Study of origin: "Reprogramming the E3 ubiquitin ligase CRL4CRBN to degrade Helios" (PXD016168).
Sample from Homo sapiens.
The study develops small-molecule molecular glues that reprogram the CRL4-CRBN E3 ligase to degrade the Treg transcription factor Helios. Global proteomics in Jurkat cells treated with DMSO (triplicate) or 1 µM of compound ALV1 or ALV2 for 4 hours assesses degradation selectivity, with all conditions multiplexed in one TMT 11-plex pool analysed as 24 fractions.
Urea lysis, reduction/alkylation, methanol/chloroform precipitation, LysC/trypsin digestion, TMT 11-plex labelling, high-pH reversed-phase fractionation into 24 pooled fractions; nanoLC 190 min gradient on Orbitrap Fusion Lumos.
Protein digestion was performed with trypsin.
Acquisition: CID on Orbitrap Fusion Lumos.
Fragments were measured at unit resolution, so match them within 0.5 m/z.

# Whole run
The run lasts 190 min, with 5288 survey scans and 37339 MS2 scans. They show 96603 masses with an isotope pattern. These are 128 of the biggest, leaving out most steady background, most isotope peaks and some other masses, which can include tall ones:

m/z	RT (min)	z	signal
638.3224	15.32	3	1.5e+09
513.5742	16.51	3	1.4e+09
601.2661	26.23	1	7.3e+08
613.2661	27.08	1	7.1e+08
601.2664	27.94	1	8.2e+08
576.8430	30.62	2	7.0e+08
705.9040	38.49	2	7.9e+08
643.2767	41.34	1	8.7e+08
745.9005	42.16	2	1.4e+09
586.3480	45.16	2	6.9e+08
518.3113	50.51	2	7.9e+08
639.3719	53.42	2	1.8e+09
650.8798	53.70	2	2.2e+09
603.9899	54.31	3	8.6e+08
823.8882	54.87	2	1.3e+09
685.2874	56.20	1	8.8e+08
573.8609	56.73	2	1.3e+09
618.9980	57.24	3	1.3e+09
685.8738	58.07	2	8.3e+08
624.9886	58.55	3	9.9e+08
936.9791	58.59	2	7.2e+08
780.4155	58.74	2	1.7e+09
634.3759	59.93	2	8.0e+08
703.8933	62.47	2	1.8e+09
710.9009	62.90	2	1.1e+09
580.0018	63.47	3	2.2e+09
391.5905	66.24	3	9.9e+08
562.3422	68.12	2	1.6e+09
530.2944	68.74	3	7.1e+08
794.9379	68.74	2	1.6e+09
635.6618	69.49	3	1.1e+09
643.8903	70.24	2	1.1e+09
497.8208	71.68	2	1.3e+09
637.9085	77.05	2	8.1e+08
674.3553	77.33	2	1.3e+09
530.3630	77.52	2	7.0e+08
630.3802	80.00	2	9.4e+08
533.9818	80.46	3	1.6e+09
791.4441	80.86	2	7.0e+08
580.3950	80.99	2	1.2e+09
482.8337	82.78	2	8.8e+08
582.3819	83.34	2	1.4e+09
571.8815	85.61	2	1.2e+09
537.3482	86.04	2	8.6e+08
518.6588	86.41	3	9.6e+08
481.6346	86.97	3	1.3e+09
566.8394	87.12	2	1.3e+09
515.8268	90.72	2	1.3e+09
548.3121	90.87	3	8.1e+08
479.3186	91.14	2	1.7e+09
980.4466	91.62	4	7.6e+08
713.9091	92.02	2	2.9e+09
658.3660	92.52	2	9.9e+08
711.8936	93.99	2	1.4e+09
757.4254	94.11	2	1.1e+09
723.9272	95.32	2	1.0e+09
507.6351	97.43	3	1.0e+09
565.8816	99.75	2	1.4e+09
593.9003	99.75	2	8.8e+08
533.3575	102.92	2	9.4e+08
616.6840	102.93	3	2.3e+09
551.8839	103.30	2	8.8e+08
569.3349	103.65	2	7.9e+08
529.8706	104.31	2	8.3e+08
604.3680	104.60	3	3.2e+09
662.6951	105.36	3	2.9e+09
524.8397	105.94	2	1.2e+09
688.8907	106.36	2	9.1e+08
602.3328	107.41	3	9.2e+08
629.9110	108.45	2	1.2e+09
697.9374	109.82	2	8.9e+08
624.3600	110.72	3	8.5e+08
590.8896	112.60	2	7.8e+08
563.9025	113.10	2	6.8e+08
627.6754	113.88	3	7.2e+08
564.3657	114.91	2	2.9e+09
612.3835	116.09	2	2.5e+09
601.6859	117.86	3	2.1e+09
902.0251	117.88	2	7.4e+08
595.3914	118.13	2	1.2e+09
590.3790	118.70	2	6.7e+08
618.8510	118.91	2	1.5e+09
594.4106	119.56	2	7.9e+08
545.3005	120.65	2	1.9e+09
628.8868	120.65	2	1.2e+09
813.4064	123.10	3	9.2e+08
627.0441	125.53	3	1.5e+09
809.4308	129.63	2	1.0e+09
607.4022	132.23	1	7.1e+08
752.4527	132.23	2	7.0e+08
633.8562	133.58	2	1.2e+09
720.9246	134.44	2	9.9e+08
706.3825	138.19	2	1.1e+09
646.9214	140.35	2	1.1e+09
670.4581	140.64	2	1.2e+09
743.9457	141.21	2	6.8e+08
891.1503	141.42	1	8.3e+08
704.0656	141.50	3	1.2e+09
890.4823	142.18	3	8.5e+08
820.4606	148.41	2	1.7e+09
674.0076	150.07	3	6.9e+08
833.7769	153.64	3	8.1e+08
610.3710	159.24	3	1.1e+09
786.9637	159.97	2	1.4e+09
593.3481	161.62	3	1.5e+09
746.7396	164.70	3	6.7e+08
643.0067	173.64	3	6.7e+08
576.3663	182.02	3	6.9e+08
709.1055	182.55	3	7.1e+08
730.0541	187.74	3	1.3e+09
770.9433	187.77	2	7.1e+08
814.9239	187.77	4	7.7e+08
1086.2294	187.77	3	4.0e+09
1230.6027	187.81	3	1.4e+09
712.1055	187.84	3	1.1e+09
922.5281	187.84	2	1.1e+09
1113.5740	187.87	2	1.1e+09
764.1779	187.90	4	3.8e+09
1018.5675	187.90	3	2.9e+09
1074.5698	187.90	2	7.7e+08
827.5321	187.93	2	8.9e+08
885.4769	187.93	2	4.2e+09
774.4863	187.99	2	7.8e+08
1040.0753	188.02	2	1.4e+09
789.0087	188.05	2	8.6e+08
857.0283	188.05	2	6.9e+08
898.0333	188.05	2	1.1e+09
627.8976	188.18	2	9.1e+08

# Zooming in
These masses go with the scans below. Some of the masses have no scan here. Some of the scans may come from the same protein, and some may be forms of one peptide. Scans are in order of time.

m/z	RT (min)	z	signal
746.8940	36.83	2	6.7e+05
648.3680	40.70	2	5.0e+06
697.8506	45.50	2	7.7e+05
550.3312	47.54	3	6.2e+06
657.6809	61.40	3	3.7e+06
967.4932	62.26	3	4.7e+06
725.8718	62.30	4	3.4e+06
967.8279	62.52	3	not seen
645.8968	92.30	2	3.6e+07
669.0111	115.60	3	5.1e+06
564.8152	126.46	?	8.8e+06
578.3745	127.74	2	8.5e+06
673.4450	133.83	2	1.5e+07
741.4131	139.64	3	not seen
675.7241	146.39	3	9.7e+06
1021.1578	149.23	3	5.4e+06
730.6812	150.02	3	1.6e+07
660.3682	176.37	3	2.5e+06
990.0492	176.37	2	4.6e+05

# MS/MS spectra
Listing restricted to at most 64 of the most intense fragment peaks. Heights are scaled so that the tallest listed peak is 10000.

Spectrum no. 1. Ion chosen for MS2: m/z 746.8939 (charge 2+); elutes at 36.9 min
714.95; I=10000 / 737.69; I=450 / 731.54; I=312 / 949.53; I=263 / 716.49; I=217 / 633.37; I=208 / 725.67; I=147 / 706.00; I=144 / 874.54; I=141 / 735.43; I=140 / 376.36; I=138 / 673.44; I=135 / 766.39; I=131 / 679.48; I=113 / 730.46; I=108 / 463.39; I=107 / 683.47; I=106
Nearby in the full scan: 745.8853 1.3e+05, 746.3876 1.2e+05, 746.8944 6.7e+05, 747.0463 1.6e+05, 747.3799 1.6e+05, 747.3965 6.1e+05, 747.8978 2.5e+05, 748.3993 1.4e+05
Fragment matches: b4 (633.37); p-H2O++ (737.69)
Peptide call: [TMT6plex]-SC[Carbamidomethyl]GVISM[Oxidation]PVAAR [uncertain, 60%]

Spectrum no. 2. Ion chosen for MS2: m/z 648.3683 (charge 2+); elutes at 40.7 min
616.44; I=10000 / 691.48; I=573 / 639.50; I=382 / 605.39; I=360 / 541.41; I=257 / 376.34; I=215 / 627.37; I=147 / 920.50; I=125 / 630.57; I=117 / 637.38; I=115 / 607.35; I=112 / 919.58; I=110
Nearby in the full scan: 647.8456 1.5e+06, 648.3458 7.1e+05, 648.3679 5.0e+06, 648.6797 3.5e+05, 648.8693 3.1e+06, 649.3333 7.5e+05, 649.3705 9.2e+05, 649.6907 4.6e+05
Fragment matches: y1 (376.34); b3 (605.39); p-H2O++ (639.50); y4 (691.48); b6 (920.50)
Peptide call: [TMT6plex]-M[Oxidation]LDSVEK[TMT6plex] [favoured, 80%]

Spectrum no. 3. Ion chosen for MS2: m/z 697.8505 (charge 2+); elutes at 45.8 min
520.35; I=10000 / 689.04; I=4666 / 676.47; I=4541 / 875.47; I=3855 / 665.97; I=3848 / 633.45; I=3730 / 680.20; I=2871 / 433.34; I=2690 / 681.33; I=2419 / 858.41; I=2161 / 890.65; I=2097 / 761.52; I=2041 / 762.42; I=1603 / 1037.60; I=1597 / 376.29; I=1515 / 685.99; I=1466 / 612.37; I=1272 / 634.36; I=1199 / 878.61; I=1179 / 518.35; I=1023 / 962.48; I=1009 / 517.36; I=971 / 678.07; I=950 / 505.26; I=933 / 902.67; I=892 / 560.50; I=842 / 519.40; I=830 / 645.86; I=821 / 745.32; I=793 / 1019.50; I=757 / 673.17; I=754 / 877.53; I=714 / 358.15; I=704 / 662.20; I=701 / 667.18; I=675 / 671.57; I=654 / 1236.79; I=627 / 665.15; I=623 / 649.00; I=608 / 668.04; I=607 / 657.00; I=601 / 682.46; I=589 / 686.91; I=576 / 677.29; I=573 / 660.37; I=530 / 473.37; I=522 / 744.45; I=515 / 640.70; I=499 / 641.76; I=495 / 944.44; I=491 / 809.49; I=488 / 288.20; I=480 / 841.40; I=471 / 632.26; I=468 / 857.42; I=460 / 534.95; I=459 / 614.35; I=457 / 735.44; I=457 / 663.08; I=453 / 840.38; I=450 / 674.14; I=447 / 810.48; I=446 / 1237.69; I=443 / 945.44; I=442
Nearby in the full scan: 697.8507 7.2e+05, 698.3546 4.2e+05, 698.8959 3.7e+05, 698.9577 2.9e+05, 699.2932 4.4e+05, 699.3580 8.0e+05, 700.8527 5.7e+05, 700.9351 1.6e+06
Fragment matches: b3 (358.15); y1 (376.29); y2 (433.34); b4 (505.26); y3 (520.35); y8++ (612.37); y4 (633.45); p-H2O++ (689.04); b6-NH3 (745.32); y5 (761.52); b7-H2O (857.42); b7-NH3 (858.41); b7 (875.47); y6 (890.65); b8-H2O (944.44); b8 (962.48); b9 (1019.50); y7 (1037.60)
Peptide call: NGWM[Oxidation]EQISGK[TMT6plex] [secure, 99%]

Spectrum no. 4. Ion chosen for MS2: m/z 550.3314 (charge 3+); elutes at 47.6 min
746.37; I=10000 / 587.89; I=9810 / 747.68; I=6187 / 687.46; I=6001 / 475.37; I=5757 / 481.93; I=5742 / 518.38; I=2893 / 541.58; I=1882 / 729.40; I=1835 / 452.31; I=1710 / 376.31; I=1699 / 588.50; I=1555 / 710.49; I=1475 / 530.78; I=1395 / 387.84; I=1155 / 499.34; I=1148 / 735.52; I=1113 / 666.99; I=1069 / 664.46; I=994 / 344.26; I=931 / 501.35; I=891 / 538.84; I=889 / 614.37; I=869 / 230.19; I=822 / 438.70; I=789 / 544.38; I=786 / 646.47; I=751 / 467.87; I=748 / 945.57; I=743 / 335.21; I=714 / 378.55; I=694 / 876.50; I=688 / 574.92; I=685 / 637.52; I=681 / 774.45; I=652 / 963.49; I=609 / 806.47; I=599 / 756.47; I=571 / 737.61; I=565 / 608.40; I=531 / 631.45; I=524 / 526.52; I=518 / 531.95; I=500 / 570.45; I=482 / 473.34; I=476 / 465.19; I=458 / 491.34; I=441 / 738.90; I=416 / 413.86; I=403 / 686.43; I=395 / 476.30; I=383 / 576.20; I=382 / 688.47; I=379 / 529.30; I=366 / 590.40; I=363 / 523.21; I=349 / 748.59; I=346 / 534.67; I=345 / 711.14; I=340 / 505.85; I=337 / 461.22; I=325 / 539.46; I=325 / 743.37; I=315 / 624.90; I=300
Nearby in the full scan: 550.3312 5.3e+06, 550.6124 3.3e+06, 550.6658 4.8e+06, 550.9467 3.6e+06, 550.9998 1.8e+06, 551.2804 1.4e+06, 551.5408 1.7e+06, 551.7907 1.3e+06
Fragment matches: y4++ (344.26); y1 (376.31); y2 (475.37); y2 M+1 (476.30); b7++ (481.93); b3 (501.35); b8++ (530.78); y8++ (574.92); b9++ (587.89); y3 (590.40); y9++ (631.45); b10++ (637.52); b4-H2O (646.47); b4 (664.46); y10++ (666.99); y4 (687.46); y4 M+1 (688.47); b5 (735.52); b6 (806.47)
Peptide call: [TMT6plex]-SAIYAARPDVK[TMT6plex] [secure, 99%]

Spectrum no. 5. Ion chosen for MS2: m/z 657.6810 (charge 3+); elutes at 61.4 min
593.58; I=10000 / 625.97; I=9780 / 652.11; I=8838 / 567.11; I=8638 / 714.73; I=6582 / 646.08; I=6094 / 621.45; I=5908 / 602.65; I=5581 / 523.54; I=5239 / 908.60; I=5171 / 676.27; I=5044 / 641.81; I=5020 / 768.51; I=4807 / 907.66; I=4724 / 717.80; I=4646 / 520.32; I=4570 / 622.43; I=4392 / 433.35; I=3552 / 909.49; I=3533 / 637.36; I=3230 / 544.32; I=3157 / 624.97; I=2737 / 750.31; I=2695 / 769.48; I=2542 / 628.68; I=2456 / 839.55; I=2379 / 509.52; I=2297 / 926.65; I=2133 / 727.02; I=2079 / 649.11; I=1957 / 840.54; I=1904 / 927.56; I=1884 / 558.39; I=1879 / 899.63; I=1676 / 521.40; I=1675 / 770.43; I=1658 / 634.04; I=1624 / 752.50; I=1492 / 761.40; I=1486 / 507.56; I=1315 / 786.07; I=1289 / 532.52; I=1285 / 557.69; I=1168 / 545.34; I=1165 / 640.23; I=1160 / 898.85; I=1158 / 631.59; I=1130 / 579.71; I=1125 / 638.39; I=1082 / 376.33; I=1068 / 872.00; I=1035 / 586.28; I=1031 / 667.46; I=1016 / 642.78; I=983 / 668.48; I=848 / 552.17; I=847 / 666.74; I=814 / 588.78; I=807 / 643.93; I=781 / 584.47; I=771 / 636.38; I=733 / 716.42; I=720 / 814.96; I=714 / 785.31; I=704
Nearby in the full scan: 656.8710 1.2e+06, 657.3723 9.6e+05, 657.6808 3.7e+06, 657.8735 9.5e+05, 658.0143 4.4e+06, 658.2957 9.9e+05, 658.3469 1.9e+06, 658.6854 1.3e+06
Fragment matches: y1 (376.33); y2 (433.35); y3 (520.32); y3 M+1 (521.40); b7++ (523.54); y8++ (532.52); b8++ (567.11); b9++ (602.65); y4 (621.45); b3 (637.36); b3 M+1 (638.39); p-H2O+++ (652.11); b10++ (676.27); y12-H2O++ (716.42); y5 (768.51); y5 M+1 (769.48); y6 (839.55); b6 (908.60); b6 M+1 (909.49); y7 (926.65)
Peptide call: [TMT6plex]-EYDTLGHSAFTSGK[TMT6plex] [secure, 99%]

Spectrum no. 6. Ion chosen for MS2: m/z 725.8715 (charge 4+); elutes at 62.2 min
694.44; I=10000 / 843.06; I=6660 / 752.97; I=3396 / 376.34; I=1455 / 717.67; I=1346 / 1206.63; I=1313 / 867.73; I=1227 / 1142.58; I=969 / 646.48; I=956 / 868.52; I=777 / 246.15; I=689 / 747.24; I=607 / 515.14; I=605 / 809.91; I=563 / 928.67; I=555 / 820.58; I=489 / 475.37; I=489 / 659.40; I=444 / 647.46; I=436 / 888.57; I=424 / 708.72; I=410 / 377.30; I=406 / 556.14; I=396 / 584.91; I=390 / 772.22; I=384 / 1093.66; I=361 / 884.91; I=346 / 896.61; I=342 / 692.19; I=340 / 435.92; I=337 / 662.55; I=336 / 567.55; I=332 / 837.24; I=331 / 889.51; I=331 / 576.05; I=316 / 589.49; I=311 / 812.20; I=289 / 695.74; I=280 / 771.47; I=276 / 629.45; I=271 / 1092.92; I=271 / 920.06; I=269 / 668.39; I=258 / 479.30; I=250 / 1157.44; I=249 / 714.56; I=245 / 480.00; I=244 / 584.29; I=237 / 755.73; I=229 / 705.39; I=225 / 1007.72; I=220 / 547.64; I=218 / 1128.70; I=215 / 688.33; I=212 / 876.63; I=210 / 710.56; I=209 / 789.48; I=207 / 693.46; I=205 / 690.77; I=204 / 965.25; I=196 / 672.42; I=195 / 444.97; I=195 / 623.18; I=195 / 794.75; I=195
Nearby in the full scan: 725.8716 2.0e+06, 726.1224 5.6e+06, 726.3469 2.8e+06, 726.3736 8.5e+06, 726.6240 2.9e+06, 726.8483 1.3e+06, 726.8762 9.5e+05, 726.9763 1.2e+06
Fragment matches: y1 (376.34); y1 M+1 (377.30); y2 (475.37); y3 (589.49); y4-NH3 (629.45); y4 (646.48); y4 M+1 (647.46); b4 (688.33); y5 (717.67); b5-H2O (771.47); b5 (789.48); b14++ (867.73); b6 (888.57); y8-NH3 (1093.66)
Peptide call: [TMT6plex]-SLEETVSASEEENVGHQQAGNVK[TMT6plex] [secure, 99%]

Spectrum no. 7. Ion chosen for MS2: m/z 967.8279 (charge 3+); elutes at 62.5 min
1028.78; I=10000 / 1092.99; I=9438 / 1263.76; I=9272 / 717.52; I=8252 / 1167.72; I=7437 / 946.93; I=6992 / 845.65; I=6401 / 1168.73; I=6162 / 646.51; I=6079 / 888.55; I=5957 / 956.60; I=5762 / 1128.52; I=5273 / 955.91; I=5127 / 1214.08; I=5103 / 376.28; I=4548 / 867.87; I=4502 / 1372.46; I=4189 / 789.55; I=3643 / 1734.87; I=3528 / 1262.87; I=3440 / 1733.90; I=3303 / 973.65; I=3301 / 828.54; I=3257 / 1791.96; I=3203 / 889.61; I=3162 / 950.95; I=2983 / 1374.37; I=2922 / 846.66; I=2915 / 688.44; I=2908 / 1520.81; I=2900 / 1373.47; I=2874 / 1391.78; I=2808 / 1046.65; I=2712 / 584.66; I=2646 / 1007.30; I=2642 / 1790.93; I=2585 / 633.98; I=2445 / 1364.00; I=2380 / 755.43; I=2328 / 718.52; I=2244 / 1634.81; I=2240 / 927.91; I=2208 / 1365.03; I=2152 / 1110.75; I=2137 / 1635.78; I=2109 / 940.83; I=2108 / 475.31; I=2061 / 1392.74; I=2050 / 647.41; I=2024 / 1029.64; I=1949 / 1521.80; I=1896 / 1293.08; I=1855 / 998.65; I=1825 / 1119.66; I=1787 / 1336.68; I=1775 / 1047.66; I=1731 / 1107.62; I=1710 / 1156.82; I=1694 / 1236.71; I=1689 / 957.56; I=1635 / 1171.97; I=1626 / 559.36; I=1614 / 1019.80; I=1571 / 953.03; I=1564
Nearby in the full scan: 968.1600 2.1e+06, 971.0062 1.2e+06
Compared with scan 6, this peptide measures about 1.00 Da heavier. Shared peaks include scan 6's b4, b5, b6, b14++, y1, y2, y4 and y5.
Fragment matches: y1 (376.28); y2 (475.31); b3 (559.36); y10++ (633.98); y4 (646.51); y4 M+1 (647.41); b4 (688.44); y5 (717.52); y5 M+1 (718.52); b5 (789.55); y6-NH3 (828.54); y6 (845.65); y6 M+1 (846.66); b14++ (867.87); b6 (888.55); b6 M+1 (889.61); y7 (973.65); y17-H2O++ (998.65); b8 (1046.65); b8 M+1 (1047.66); b18++ (1092.99); y19++ (1107.62); y8 (1110.75); b19-H2O++ (1119.66); b19++ (1128.52); y9 (1167.72); y9 M+1 (1168.73); y20++ (1171.97); b21++ (1214.08); y21++ (1236.71); b22++ (1263.76); y22++ (1293.08); b11 (1391.78); b11 M+1 (1392.74); b12 (1520.81); b12 M+1 (1521.80); b15 (1791.96)
Peptide call: [TMT6plex]-SLEETVSASEEEN[Deamidated]VGHQQAGNVK[TMT6plex] [favoured, 75%]; else [TMT6plex]-SLEETVSASEEENVGHQQAGNVK[TMT6plex] selected as M+1 [outside chance, 15%]
Deamidation and a 13C precursor both add about 1 Da.

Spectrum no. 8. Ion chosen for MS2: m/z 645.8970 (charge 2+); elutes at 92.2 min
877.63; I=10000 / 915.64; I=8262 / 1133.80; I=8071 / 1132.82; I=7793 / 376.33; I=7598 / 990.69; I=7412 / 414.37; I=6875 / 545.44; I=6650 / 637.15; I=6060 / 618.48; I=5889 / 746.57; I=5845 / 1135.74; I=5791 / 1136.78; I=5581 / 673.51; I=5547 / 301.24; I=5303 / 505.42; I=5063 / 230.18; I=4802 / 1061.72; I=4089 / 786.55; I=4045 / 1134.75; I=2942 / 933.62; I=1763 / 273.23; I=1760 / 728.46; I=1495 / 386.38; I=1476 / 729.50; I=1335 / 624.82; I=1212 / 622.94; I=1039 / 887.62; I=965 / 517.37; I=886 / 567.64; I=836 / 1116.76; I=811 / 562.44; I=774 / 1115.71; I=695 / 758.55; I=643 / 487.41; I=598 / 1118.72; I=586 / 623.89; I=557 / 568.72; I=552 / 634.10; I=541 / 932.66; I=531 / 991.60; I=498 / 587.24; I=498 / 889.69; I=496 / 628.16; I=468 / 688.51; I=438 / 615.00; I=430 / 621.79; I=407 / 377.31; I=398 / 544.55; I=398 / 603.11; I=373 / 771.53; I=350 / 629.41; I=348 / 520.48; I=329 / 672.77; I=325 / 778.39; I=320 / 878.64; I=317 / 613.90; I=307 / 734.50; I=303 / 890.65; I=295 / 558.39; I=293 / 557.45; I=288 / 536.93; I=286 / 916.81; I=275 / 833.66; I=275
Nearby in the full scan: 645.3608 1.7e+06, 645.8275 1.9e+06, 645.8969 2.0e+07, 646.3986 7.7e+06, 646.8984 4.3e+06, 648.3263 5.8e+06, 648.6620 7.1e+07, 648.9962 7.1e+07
Fragment matches: a1 (273.23); b1 (301.24); y1 (376.33); y1 M+1 (377.31); a2 (386.38); b2 (414.37); y2-H2O (487.41); y2 (505.42); a3 (517.37); b3 (545.44); y3 (618.48); p-H2O++ (637.15); b4 (673.51); y4-H2O (728.46); y4 (746.57); a5 (758.55); b5 (786.55); y5 (877.63); y5 M+1 (878.64); a6 (887.62); b6 (915.64); b6 M+1 (916.81); y6 (990.69); y6 M+1 (991.60)
Peptide call: [TMT6plex]-ALMQLEK[TMT6plex] [secure, 99%]

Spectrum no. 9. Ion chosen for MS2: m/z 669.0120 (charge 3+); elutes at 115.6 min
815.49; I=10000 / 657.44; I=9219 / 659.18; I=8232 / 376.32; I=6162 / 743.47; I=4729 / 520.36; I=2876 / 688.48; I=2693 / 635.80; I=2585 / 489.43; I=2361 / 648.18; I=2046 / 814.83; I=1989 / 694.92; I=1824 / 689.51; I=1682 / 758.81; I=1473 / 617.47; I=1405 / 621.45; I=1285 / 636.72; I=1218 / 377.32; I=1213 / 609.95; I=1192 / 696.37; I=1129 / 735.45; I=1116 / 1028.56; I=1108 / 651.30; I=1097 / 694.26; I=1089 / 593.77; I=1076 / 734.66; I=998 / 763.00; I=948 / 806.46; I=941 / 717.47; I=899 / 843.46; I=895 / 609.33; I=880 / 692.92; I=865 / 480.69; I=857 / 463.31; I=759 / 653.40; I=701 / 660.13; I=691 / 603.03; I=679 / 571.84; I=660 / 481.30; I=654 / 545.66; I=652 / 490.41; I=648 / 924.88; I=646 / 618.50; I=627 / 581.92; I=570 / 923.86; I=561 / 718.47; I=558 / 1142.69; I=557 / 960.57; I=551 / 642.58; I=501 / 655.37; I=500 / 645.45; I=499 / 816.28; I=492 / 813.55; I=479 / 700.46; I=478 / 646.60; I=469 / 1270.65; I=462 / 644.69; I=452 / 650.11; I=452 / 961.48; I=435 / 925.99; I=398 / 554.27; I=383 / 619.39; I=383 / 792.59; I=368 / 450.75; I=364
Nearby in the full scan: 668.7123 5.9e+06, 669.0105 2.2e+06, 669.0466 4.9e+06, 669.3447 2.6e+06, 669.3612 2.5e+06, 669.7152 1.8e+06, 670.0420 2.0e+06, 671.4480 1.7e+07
Fragment matches: y1 (376.32); y1 M+1 (377.32); y2 (463.31); y7++ (489.43); y3 (520.36); b8++ (571.84); y9++ (581.92); y4 (621.45); b9++ (635.80); y10++ (655.37); b10++ (692.92); b4 (696.37); y5-H2O (717.47); b11-H2O++ (734.66); y5 (735.45); b11++ (743.47); b12-H2O++ (763.00); b13-H2O++ (806.46); b13++ (815.49); b5 (843.46); y7-NH3 (960.57); b7 (1028.56); b8 (1142.69); b9 (1270.65)
Peptide call: [TMT6plex]-DFGFFGQNQNTGSK[TMT6plex] [secure, 99%]

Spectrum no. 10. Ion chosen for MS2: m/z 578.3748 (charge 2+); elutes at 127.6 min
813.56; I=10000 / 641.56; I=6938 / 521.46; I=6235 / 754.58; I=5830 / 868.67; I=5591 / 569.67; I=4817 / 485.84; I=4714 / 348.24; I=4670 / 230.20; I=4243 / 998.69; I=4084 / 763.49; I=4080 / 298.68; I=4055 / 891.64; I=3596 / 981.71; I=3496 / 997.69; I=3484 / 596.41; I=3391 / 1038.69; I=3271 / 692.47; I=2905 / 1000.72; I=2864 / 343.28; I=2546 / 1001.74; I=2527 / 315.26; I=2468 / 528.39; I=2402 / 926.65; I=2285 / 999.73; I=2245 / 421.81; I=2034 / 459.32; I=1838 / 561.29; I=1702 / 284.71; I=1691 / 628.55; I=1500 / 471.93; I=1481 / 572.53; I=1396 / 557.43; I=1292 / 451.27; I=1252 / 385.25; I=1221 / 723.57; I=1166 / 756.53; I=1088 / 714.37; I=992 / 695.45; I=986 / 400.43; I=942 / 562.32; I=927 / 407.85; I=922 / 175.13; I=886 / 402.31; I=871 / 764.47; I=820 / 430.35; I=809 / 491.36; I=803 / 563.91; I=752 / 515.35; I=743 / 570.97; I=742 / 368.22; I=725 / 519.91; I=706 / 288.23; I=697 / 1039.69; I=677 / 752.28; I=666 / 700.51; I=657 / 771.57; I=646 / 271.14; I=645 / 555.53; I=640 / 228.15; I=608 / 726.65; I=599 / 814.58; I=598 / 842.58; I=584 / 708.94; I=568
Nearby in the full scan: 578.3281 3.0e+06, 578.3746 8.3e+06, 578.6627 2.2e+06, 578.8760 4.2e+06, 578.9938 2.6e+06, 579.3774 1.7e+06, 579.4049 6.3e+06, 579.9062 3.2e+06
Fragment matches: y1 (175.13); y2-NH3 (271.14); y2 (288.23); b1 (343.28); y3-NH3 (385.25); b2 (400.43); y3 (402.31); y4 (515.35); b3 (528.39); p-H2O++ (569.67); y5 (628.55); b4 (641.56); a5 (726.65); b5 (754.58); y6 (756.53); y7 (813.56); y7 M+1 (814.58); b6 (868.67); b7 (981.71)
Peptide call: [TMT6plex]-IGQLINLR [secure, 99%]

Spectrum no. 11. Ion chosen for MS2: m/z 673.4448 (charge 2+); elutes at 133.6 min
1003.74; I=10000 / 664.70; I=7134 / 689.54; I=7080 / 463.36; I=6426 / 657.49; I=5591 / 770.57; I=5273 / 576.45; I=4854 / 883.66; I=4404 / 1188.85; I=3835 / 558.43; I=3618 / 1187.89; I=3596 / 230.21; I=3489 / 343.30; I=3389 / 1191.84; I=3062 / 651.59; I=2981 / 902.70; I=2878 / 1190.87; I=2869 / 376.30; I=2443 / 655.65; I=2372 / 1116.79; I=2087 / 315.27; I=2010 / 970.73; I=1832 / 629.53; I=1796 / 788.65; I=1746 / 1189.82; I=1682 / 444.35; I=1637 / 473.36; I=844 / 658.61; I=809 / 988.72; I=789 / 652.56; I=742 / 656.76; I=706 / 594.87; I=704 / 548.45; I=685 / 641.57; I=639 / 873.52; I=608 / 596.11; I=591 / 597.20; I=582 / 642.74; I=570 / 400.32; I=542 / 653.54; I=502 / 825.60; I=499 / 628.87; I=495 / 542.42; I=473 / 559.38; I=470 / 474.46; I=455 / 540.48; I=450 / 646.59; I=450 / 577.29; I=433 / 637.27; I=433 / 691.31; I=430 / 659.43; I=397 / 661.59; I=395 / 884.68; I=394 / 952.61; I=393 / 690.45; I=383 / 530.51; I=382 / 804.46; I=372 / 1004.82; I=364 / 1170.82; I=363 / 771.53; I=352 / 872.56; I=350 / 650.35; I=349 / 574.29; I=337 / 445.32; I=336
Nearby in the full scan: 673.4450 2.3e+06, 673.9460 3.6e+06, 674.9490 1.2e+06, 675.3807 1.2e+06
Fragment matches: a1 (315.27); b1 (343.30); y1 (376.30); b2 (444.35); y2 (463.36); a3 (530.51); b3-H2O (540.48); b3 (558.43); y3 (576.45); y3 M+1 (577.29); a4 (629.53); b4 (657.49); b4 M+1 (658.61); p-H2O++ (664.70); y4 (689.54); y4 M+1 (690.45); b5 (770.57); y5 (788.65); b6 (883.66); y6 (902.70); b7-H2O (952.61); b7 (970.73); y7 (1003.74); y7 M+1 (1004.82)
Peptide call: [TMT6plex]-ITNVLLSK[TMT6plex] [secure, 99%]

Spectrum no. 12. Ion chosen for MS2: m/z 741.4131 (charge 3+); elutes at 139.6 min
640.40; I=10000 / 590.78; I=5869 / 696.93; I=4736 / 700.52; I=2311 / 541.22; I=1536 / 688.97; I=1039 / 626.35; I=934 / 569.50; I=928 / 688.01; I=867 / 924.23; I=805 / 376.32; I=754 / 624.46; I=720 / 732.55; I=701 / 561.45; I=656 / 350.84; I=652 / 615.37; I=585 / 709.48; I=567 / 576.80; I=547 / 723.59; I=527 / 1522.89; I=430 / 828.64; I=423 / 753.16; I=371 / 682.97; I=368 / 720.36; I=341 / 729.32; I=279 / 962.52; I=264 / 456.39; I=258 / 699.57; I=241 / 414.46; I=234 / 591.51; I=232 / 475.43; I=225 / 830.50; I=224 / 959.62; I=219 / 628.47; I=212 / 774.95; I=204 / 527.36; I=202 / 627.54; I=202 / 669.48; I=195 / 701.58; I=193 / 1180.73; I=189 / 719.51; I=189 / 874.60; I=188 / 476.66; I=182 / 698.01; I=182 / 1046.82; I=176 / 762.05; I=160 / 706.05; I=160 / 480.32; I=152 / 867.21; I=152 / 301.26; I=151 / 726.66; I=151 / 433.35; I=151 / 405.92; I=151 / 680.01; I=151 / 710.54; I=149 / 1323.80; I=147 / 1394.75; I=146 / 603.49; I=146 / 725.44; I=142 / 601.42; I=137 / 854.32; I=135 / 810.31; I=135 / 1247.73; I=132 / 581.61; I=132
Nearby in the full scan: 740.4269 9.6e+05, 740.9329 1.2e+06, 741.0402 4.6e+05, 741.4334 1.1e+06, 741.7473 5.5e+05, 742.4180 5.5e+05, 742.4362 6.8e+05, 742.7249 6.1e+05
Fragment matches: y4++ (350.84); y1 (376.32); y2 (475.43); b3 (561.45); b10-H2O++ (615.37); b10++ (624.46); b4-H2O (640.40); y10-H2O++ (688.01); b11-H2O++ (688.97); y10++ (696.93); y4 (700.52); y4 M+1 (701.58); y11-H2O++ (723.59); y11++ (732.55); b12-H2O++ (753.16); y5 (828.64); b6 (830.50); b15++ (924.23); b7 (959.62); b10 (1247.73); b11 (1394.75); b12 (1522.89)
Peptide call: [TMT6plex]-AFIPTAESNSFQPQVK[TMT6plex] [secure, 99%]

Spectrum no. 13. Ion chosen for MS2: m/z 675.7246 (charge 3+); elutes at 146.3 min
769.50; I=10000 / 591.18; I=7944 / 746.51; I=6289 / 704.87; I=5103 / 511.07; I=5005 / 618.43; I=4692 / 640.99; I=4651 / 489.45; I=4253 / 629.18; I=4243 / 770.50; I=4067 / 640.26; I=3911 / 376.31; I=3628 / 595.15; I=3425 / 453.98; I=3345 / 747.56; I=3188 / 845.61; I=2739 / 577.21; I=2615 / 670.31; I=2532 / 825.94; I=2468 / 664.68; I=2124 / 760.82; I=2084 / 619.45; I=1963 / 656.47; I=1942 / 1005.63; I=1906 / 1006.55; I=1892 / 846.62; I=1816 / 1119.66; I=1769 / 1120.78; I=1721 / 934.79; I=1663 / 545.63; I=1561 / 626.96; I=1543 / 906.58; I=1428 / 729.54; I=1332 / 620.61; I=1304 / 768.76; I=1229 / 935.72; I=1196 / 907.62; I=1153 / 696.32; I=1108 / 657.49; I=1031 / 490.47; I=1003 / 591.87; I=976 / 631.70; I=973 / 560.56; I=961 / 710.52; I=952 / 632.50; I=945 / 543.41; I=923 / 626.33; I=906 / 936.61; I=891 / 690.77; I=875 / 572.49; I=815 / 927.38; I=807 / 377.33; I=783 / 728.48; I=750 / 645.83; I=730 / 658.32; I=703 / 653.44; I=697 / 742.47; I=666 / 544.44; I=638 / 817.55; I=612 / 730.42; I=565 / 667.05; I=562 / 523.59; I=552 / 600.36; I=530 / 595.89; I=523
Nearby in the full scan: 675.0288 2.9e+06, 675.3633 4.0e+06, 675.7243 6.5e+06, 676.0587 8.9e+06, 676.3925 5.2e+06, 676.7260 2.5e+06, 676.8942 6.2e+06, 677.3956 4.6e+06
Fragment matches: y1 (376.31); y1 M+1 (377.33); b6++ (453.98); y2 (489.45); y2 M+1 (490.47); b7++ (511.07); b3 (543.41); y7++ (560.56); b8++ (591.18); y3-H2O (600.36); y3 (618.43); y3 M+1 (619.45); y8++ (629.18); b9++ (640.26); b4 (656.47); b4 M+1 (657.49); b10++ (704.87); y4-H2O (728.48); y4 (746.51); y4 M+1 (747.56); b5 (769.50); b5 M+1 (770.50); y5 (845.61); y5 M+1 (846.62); b6 (906.58); y6 (1005.63); y7 (1119.66)
Peptide call: [TMT6plex]-ALELLHNC[Carbamidomethyl]VQELK[TMT6plex] [secure, 99%]

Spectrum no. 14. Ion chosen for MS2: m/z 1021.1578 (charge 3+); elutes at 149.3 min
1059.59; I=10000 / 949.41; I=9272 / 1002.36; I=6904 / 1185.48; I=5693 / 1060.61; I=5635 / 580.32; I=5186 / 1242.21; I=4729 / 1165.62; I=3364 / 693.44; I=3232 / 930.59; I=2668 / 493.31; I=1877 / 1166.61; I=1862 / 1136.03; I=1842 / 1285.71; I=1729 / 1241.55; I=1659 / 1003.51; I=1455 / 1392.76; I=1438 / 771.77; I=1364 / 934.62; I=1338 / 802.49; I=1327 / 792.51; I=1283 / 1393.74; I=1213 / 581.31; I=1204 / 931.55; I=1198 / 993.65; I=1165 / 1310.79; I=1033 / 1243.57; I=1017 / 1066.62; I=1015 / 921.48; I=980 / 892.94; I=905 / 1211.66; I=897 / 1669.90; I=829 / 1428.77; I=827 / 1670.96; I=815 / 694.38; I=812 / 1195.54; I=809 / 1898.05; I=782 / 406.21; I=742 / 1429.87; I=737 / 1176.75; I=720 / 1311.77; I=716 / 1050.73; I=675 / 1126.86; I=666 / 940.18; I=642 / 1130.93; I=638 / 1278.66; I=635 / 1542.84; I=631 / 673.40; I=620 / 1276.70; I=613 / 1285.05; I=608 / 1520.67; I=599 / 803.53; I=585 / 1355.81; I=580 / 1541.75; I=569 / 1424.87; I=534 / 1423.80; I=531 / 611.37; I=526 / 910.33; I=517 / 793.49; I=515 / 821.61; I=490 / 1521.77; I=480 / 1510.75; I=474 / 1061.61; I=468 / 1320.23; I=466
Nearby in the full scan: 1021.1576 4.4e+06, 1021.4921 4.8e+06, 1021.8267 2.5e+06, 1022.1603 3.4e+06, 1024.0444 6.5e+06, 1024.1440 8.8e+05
Fragment matches: y3 (406.21); y4 (493.31); y5 (580.32); y5 M+1 (581.31); b5 (673.40); y6 (693.44); y6 M+1 (694.38); b14++ (771.77); y7 (792.51); y7 M+1 (793.49); b6 (802.49); b6 M+1 (803.53); b16++ (892.94); y16++ (910.33); y8 (921.48); b8 (930.59); b8 M+1 (931.55); b17-H2O++ (940.18); b17++ (949.41); y18++ (1002.36); y9 (1050.73); b9 (1059.59); b9 M+1 (1060.61); y19++ (1066.62); b20-H2O++ (1126.86); y21++ (1130.93); b20++ (1136.03); y10 (1165.62); y10 M+1 (1166.61); b21++ (1185.48); y22++ (1195.54); b22++ (1241.55); b11 (1243.57); y11 (1278.66); y12 (1392.76); y12 M+1 (1393.74); b13 (1428.77); b13 M+1 (1429.87); y13 (1520.67); y13 M+1 (1521.77); b14 (1541.75); b14 M+1 (1542.84); b15 (1669.90); b15 M+1 (1670.96)
Peptide call: [TMT6plex]-TGDGLEGAEPSGQLQNIDEEVISSAC[Carbamidomethyl]R [secure, 99%]

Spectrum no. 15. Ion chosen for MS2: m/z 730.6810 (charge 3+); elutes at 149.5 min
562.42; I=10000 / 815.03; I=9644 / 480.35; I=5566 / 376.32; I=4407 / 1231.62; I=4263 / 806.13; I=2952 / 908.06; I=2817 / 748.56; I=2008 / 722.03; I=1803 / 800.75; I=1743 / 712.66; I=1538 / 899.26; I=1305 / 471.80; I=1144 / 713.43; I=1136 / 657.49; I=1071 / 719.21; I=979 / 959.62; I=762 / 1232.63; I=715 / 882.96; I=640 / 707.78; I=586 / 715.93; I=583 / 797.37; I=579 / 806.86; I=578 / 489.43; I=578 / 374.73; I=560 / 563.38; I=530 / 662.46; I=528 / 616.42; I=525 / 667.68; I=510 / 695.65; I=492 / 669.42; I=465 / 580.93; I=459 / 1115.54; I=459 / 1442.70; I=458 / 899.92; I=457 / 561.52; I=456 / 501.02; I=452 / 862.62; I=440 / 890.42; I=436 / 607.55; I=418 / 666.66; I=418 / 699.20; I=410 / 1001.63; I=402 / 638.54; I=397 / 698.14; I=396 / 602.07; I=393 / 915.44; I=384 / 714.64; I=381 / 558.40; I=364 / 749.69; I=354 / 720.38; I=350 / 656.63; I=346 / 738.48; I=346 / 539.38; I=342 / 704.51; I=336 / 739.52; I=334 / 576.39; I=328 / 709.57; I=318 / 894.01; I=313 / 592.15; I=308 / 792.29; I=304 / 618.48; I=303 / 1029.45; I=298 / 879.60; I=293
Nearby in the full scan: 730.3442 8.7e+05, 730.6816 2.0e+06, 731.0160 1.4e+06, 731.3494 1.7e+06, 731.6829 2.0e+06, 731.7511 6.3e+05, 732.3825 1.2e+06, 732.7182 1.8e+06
Fragment matches: y1 (376.32); y5++ (480.35); y2 (562.42); y2 M+1 (563.38); b11++ (616.42); y8++ (638.54); b6 (669.42); b13++ (722.03); y3 (748.56); y3 M+1 (749.69); b14-H2O++ (806.13); b14++ (815.03); y4 (862.62); y12++ (879.60); b15-H2O++ (899.26); b15++ (908.06); b8 (915.44); y5 (959.62); b9 (1029.45); b11 (1231.62); b11 M+1 (1232.63); b13 (1442.70)
Peptide call: GDFIHVMDNSDPNWWK[TMT6plex] [secure, 99%]

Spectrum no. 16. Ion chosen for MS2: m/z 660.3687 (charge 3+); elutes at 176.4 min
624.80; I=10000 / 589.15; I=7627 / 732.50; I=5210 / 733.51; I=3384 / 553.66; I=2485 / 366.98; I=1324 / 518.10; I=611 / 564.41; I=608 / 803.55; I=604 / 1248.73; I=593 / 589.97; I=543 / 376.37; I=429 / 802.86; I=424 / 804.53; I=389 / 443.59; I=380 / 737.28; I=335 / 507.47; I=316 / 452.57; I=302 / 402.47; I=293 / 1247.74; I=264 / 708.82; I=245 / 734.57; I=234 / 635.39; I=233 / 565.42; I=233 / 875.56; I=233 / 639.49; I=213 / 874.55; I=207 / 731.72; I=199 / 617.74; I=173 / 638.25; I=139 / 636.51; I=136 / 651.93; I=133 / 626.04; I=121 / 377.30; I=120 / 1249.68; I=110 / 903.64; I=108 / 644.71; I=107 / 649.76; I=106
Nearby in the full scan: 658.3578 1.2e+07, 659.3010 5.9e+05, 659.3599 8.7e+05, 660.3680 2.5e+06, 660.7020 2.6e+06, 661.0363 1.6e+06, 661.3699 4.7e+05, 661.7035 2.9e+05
Fragment matches: y5++ (366.98); y1 (376.37); y1 M+1 (377.30); y6++ (402.47); y2 (507.47); b8++ (518.10); b9++ (553.66); y3 (564.41); y3 M+1 (565.42); b10++ (589.15); b11++ (624.80); y4 (635.39); y5 (732.50); y6 (803.55); b6 (804.53); y7 (874.55); a7 (875.56); b11 (1247.74)
Peptide call: [TMT6plex]-SMAALTVMAAAPAGMK[TMT6plex] [secure, 99%]

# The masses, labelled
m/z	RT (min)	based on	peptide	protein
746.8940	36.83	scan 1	[TMT6plex]-SC[Carbamidomethyl]GVISM[Oxidation]PVAAR (uncertain)	TRAPPC10, if the peptide is right
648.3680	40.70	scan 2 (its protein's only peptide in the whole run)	[TMT6plex]-M[Oxidation]LDSVEK[TMT6plex] (uncertain)	NCKAP1L, if the peptide is right (rests on one peptide)
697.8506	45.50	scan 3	NGWM[Oxidation]EQISGK[TMT6plex]	HP1BP3
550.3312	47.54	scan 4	[TMT6plex]-SAIYAARPDVK[TMT6plex]	ADD1
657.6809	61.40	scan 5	[TMT6plex]-EYDTLGHSAFTSGK[TMT6plex]	DNAJB9
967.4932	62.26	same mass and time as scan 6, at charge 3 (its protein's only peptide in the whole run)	[TMT6plex]-SLEETVSASEEENVGHQQAGNVK[TMT6plex]	MRNIP (rests on one peptide)
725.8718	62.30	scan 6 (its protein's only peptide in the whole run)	[TMT6plex]-SLEETVSASEEENVGHQQAGNVK[TMT6plex]	MRNIP (rests on one peptide)
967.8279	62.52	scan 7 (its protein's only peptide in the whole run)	[TMT6plex]-SLEETVSASEEEN[Deamidated]VGHQQAGNVK[TMT6plex] (uncertain)	MRNIP (rests on one peptide)
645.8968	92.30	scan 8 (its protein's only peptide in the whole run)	[TMT6plex]-ALMQLEK[TMT6plex]	MAU2 (rests on one peptide)
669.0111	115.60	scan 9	[TMT6plex]-DFGFFGQNQNTGSK[TMT6plex]	DNAJB9
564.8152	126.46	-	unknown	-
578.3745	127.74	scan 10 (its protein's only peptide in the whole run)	[TMT6plex]-IGQLINLR	LRR1 (rests on one peptide)
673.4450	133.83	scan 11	[TMT6plex]-ITNVLLSK[TMT6plex]	RFX7
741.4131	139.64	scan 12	[TMT6plex]-AFIPTAESNSFQPQVK[TMT6plex]	RFX7
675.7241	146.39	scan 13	[TMT6plex]-ALELLHNC[Carbamidomethyl]VQELK[TMT6plex]	TRAPPC10
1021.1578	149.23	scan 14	[TMT6plex]-TGDGLEGAEPSGQLQNIDEEVISSAC[Carbamidomethyl]R	RFX7
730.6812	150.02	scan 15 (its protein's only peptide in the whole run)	GDFIHVMDNSDPNWWK[TMT6plex]	GRB2 (rests on one peptide)
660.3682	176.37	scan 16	[TMT6plex]-SMAALTVMAAAPAGMK[TMT6plex]	RFX7
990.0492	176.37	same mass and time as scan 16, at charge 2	[TMT6plex]-SMAALTVMAAAPAGMK[TMT6plex]	RFX7

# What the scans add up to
- Scans 5 and 9: 2 peptides of DnaJ homolog subfamily B member 9 (DNAJB9, Q9UBS3). These scans cover residues 85-98 and 121-134 of its 223 residues.
- Scans 11, 12, 14 and 16: 4 peptides of DNA-binding protein RFX7 (RFX7, Q2KHR2). These scans cover residues 198-224, 258-273, 280-295 and 1249-1256 of its 1460 residues.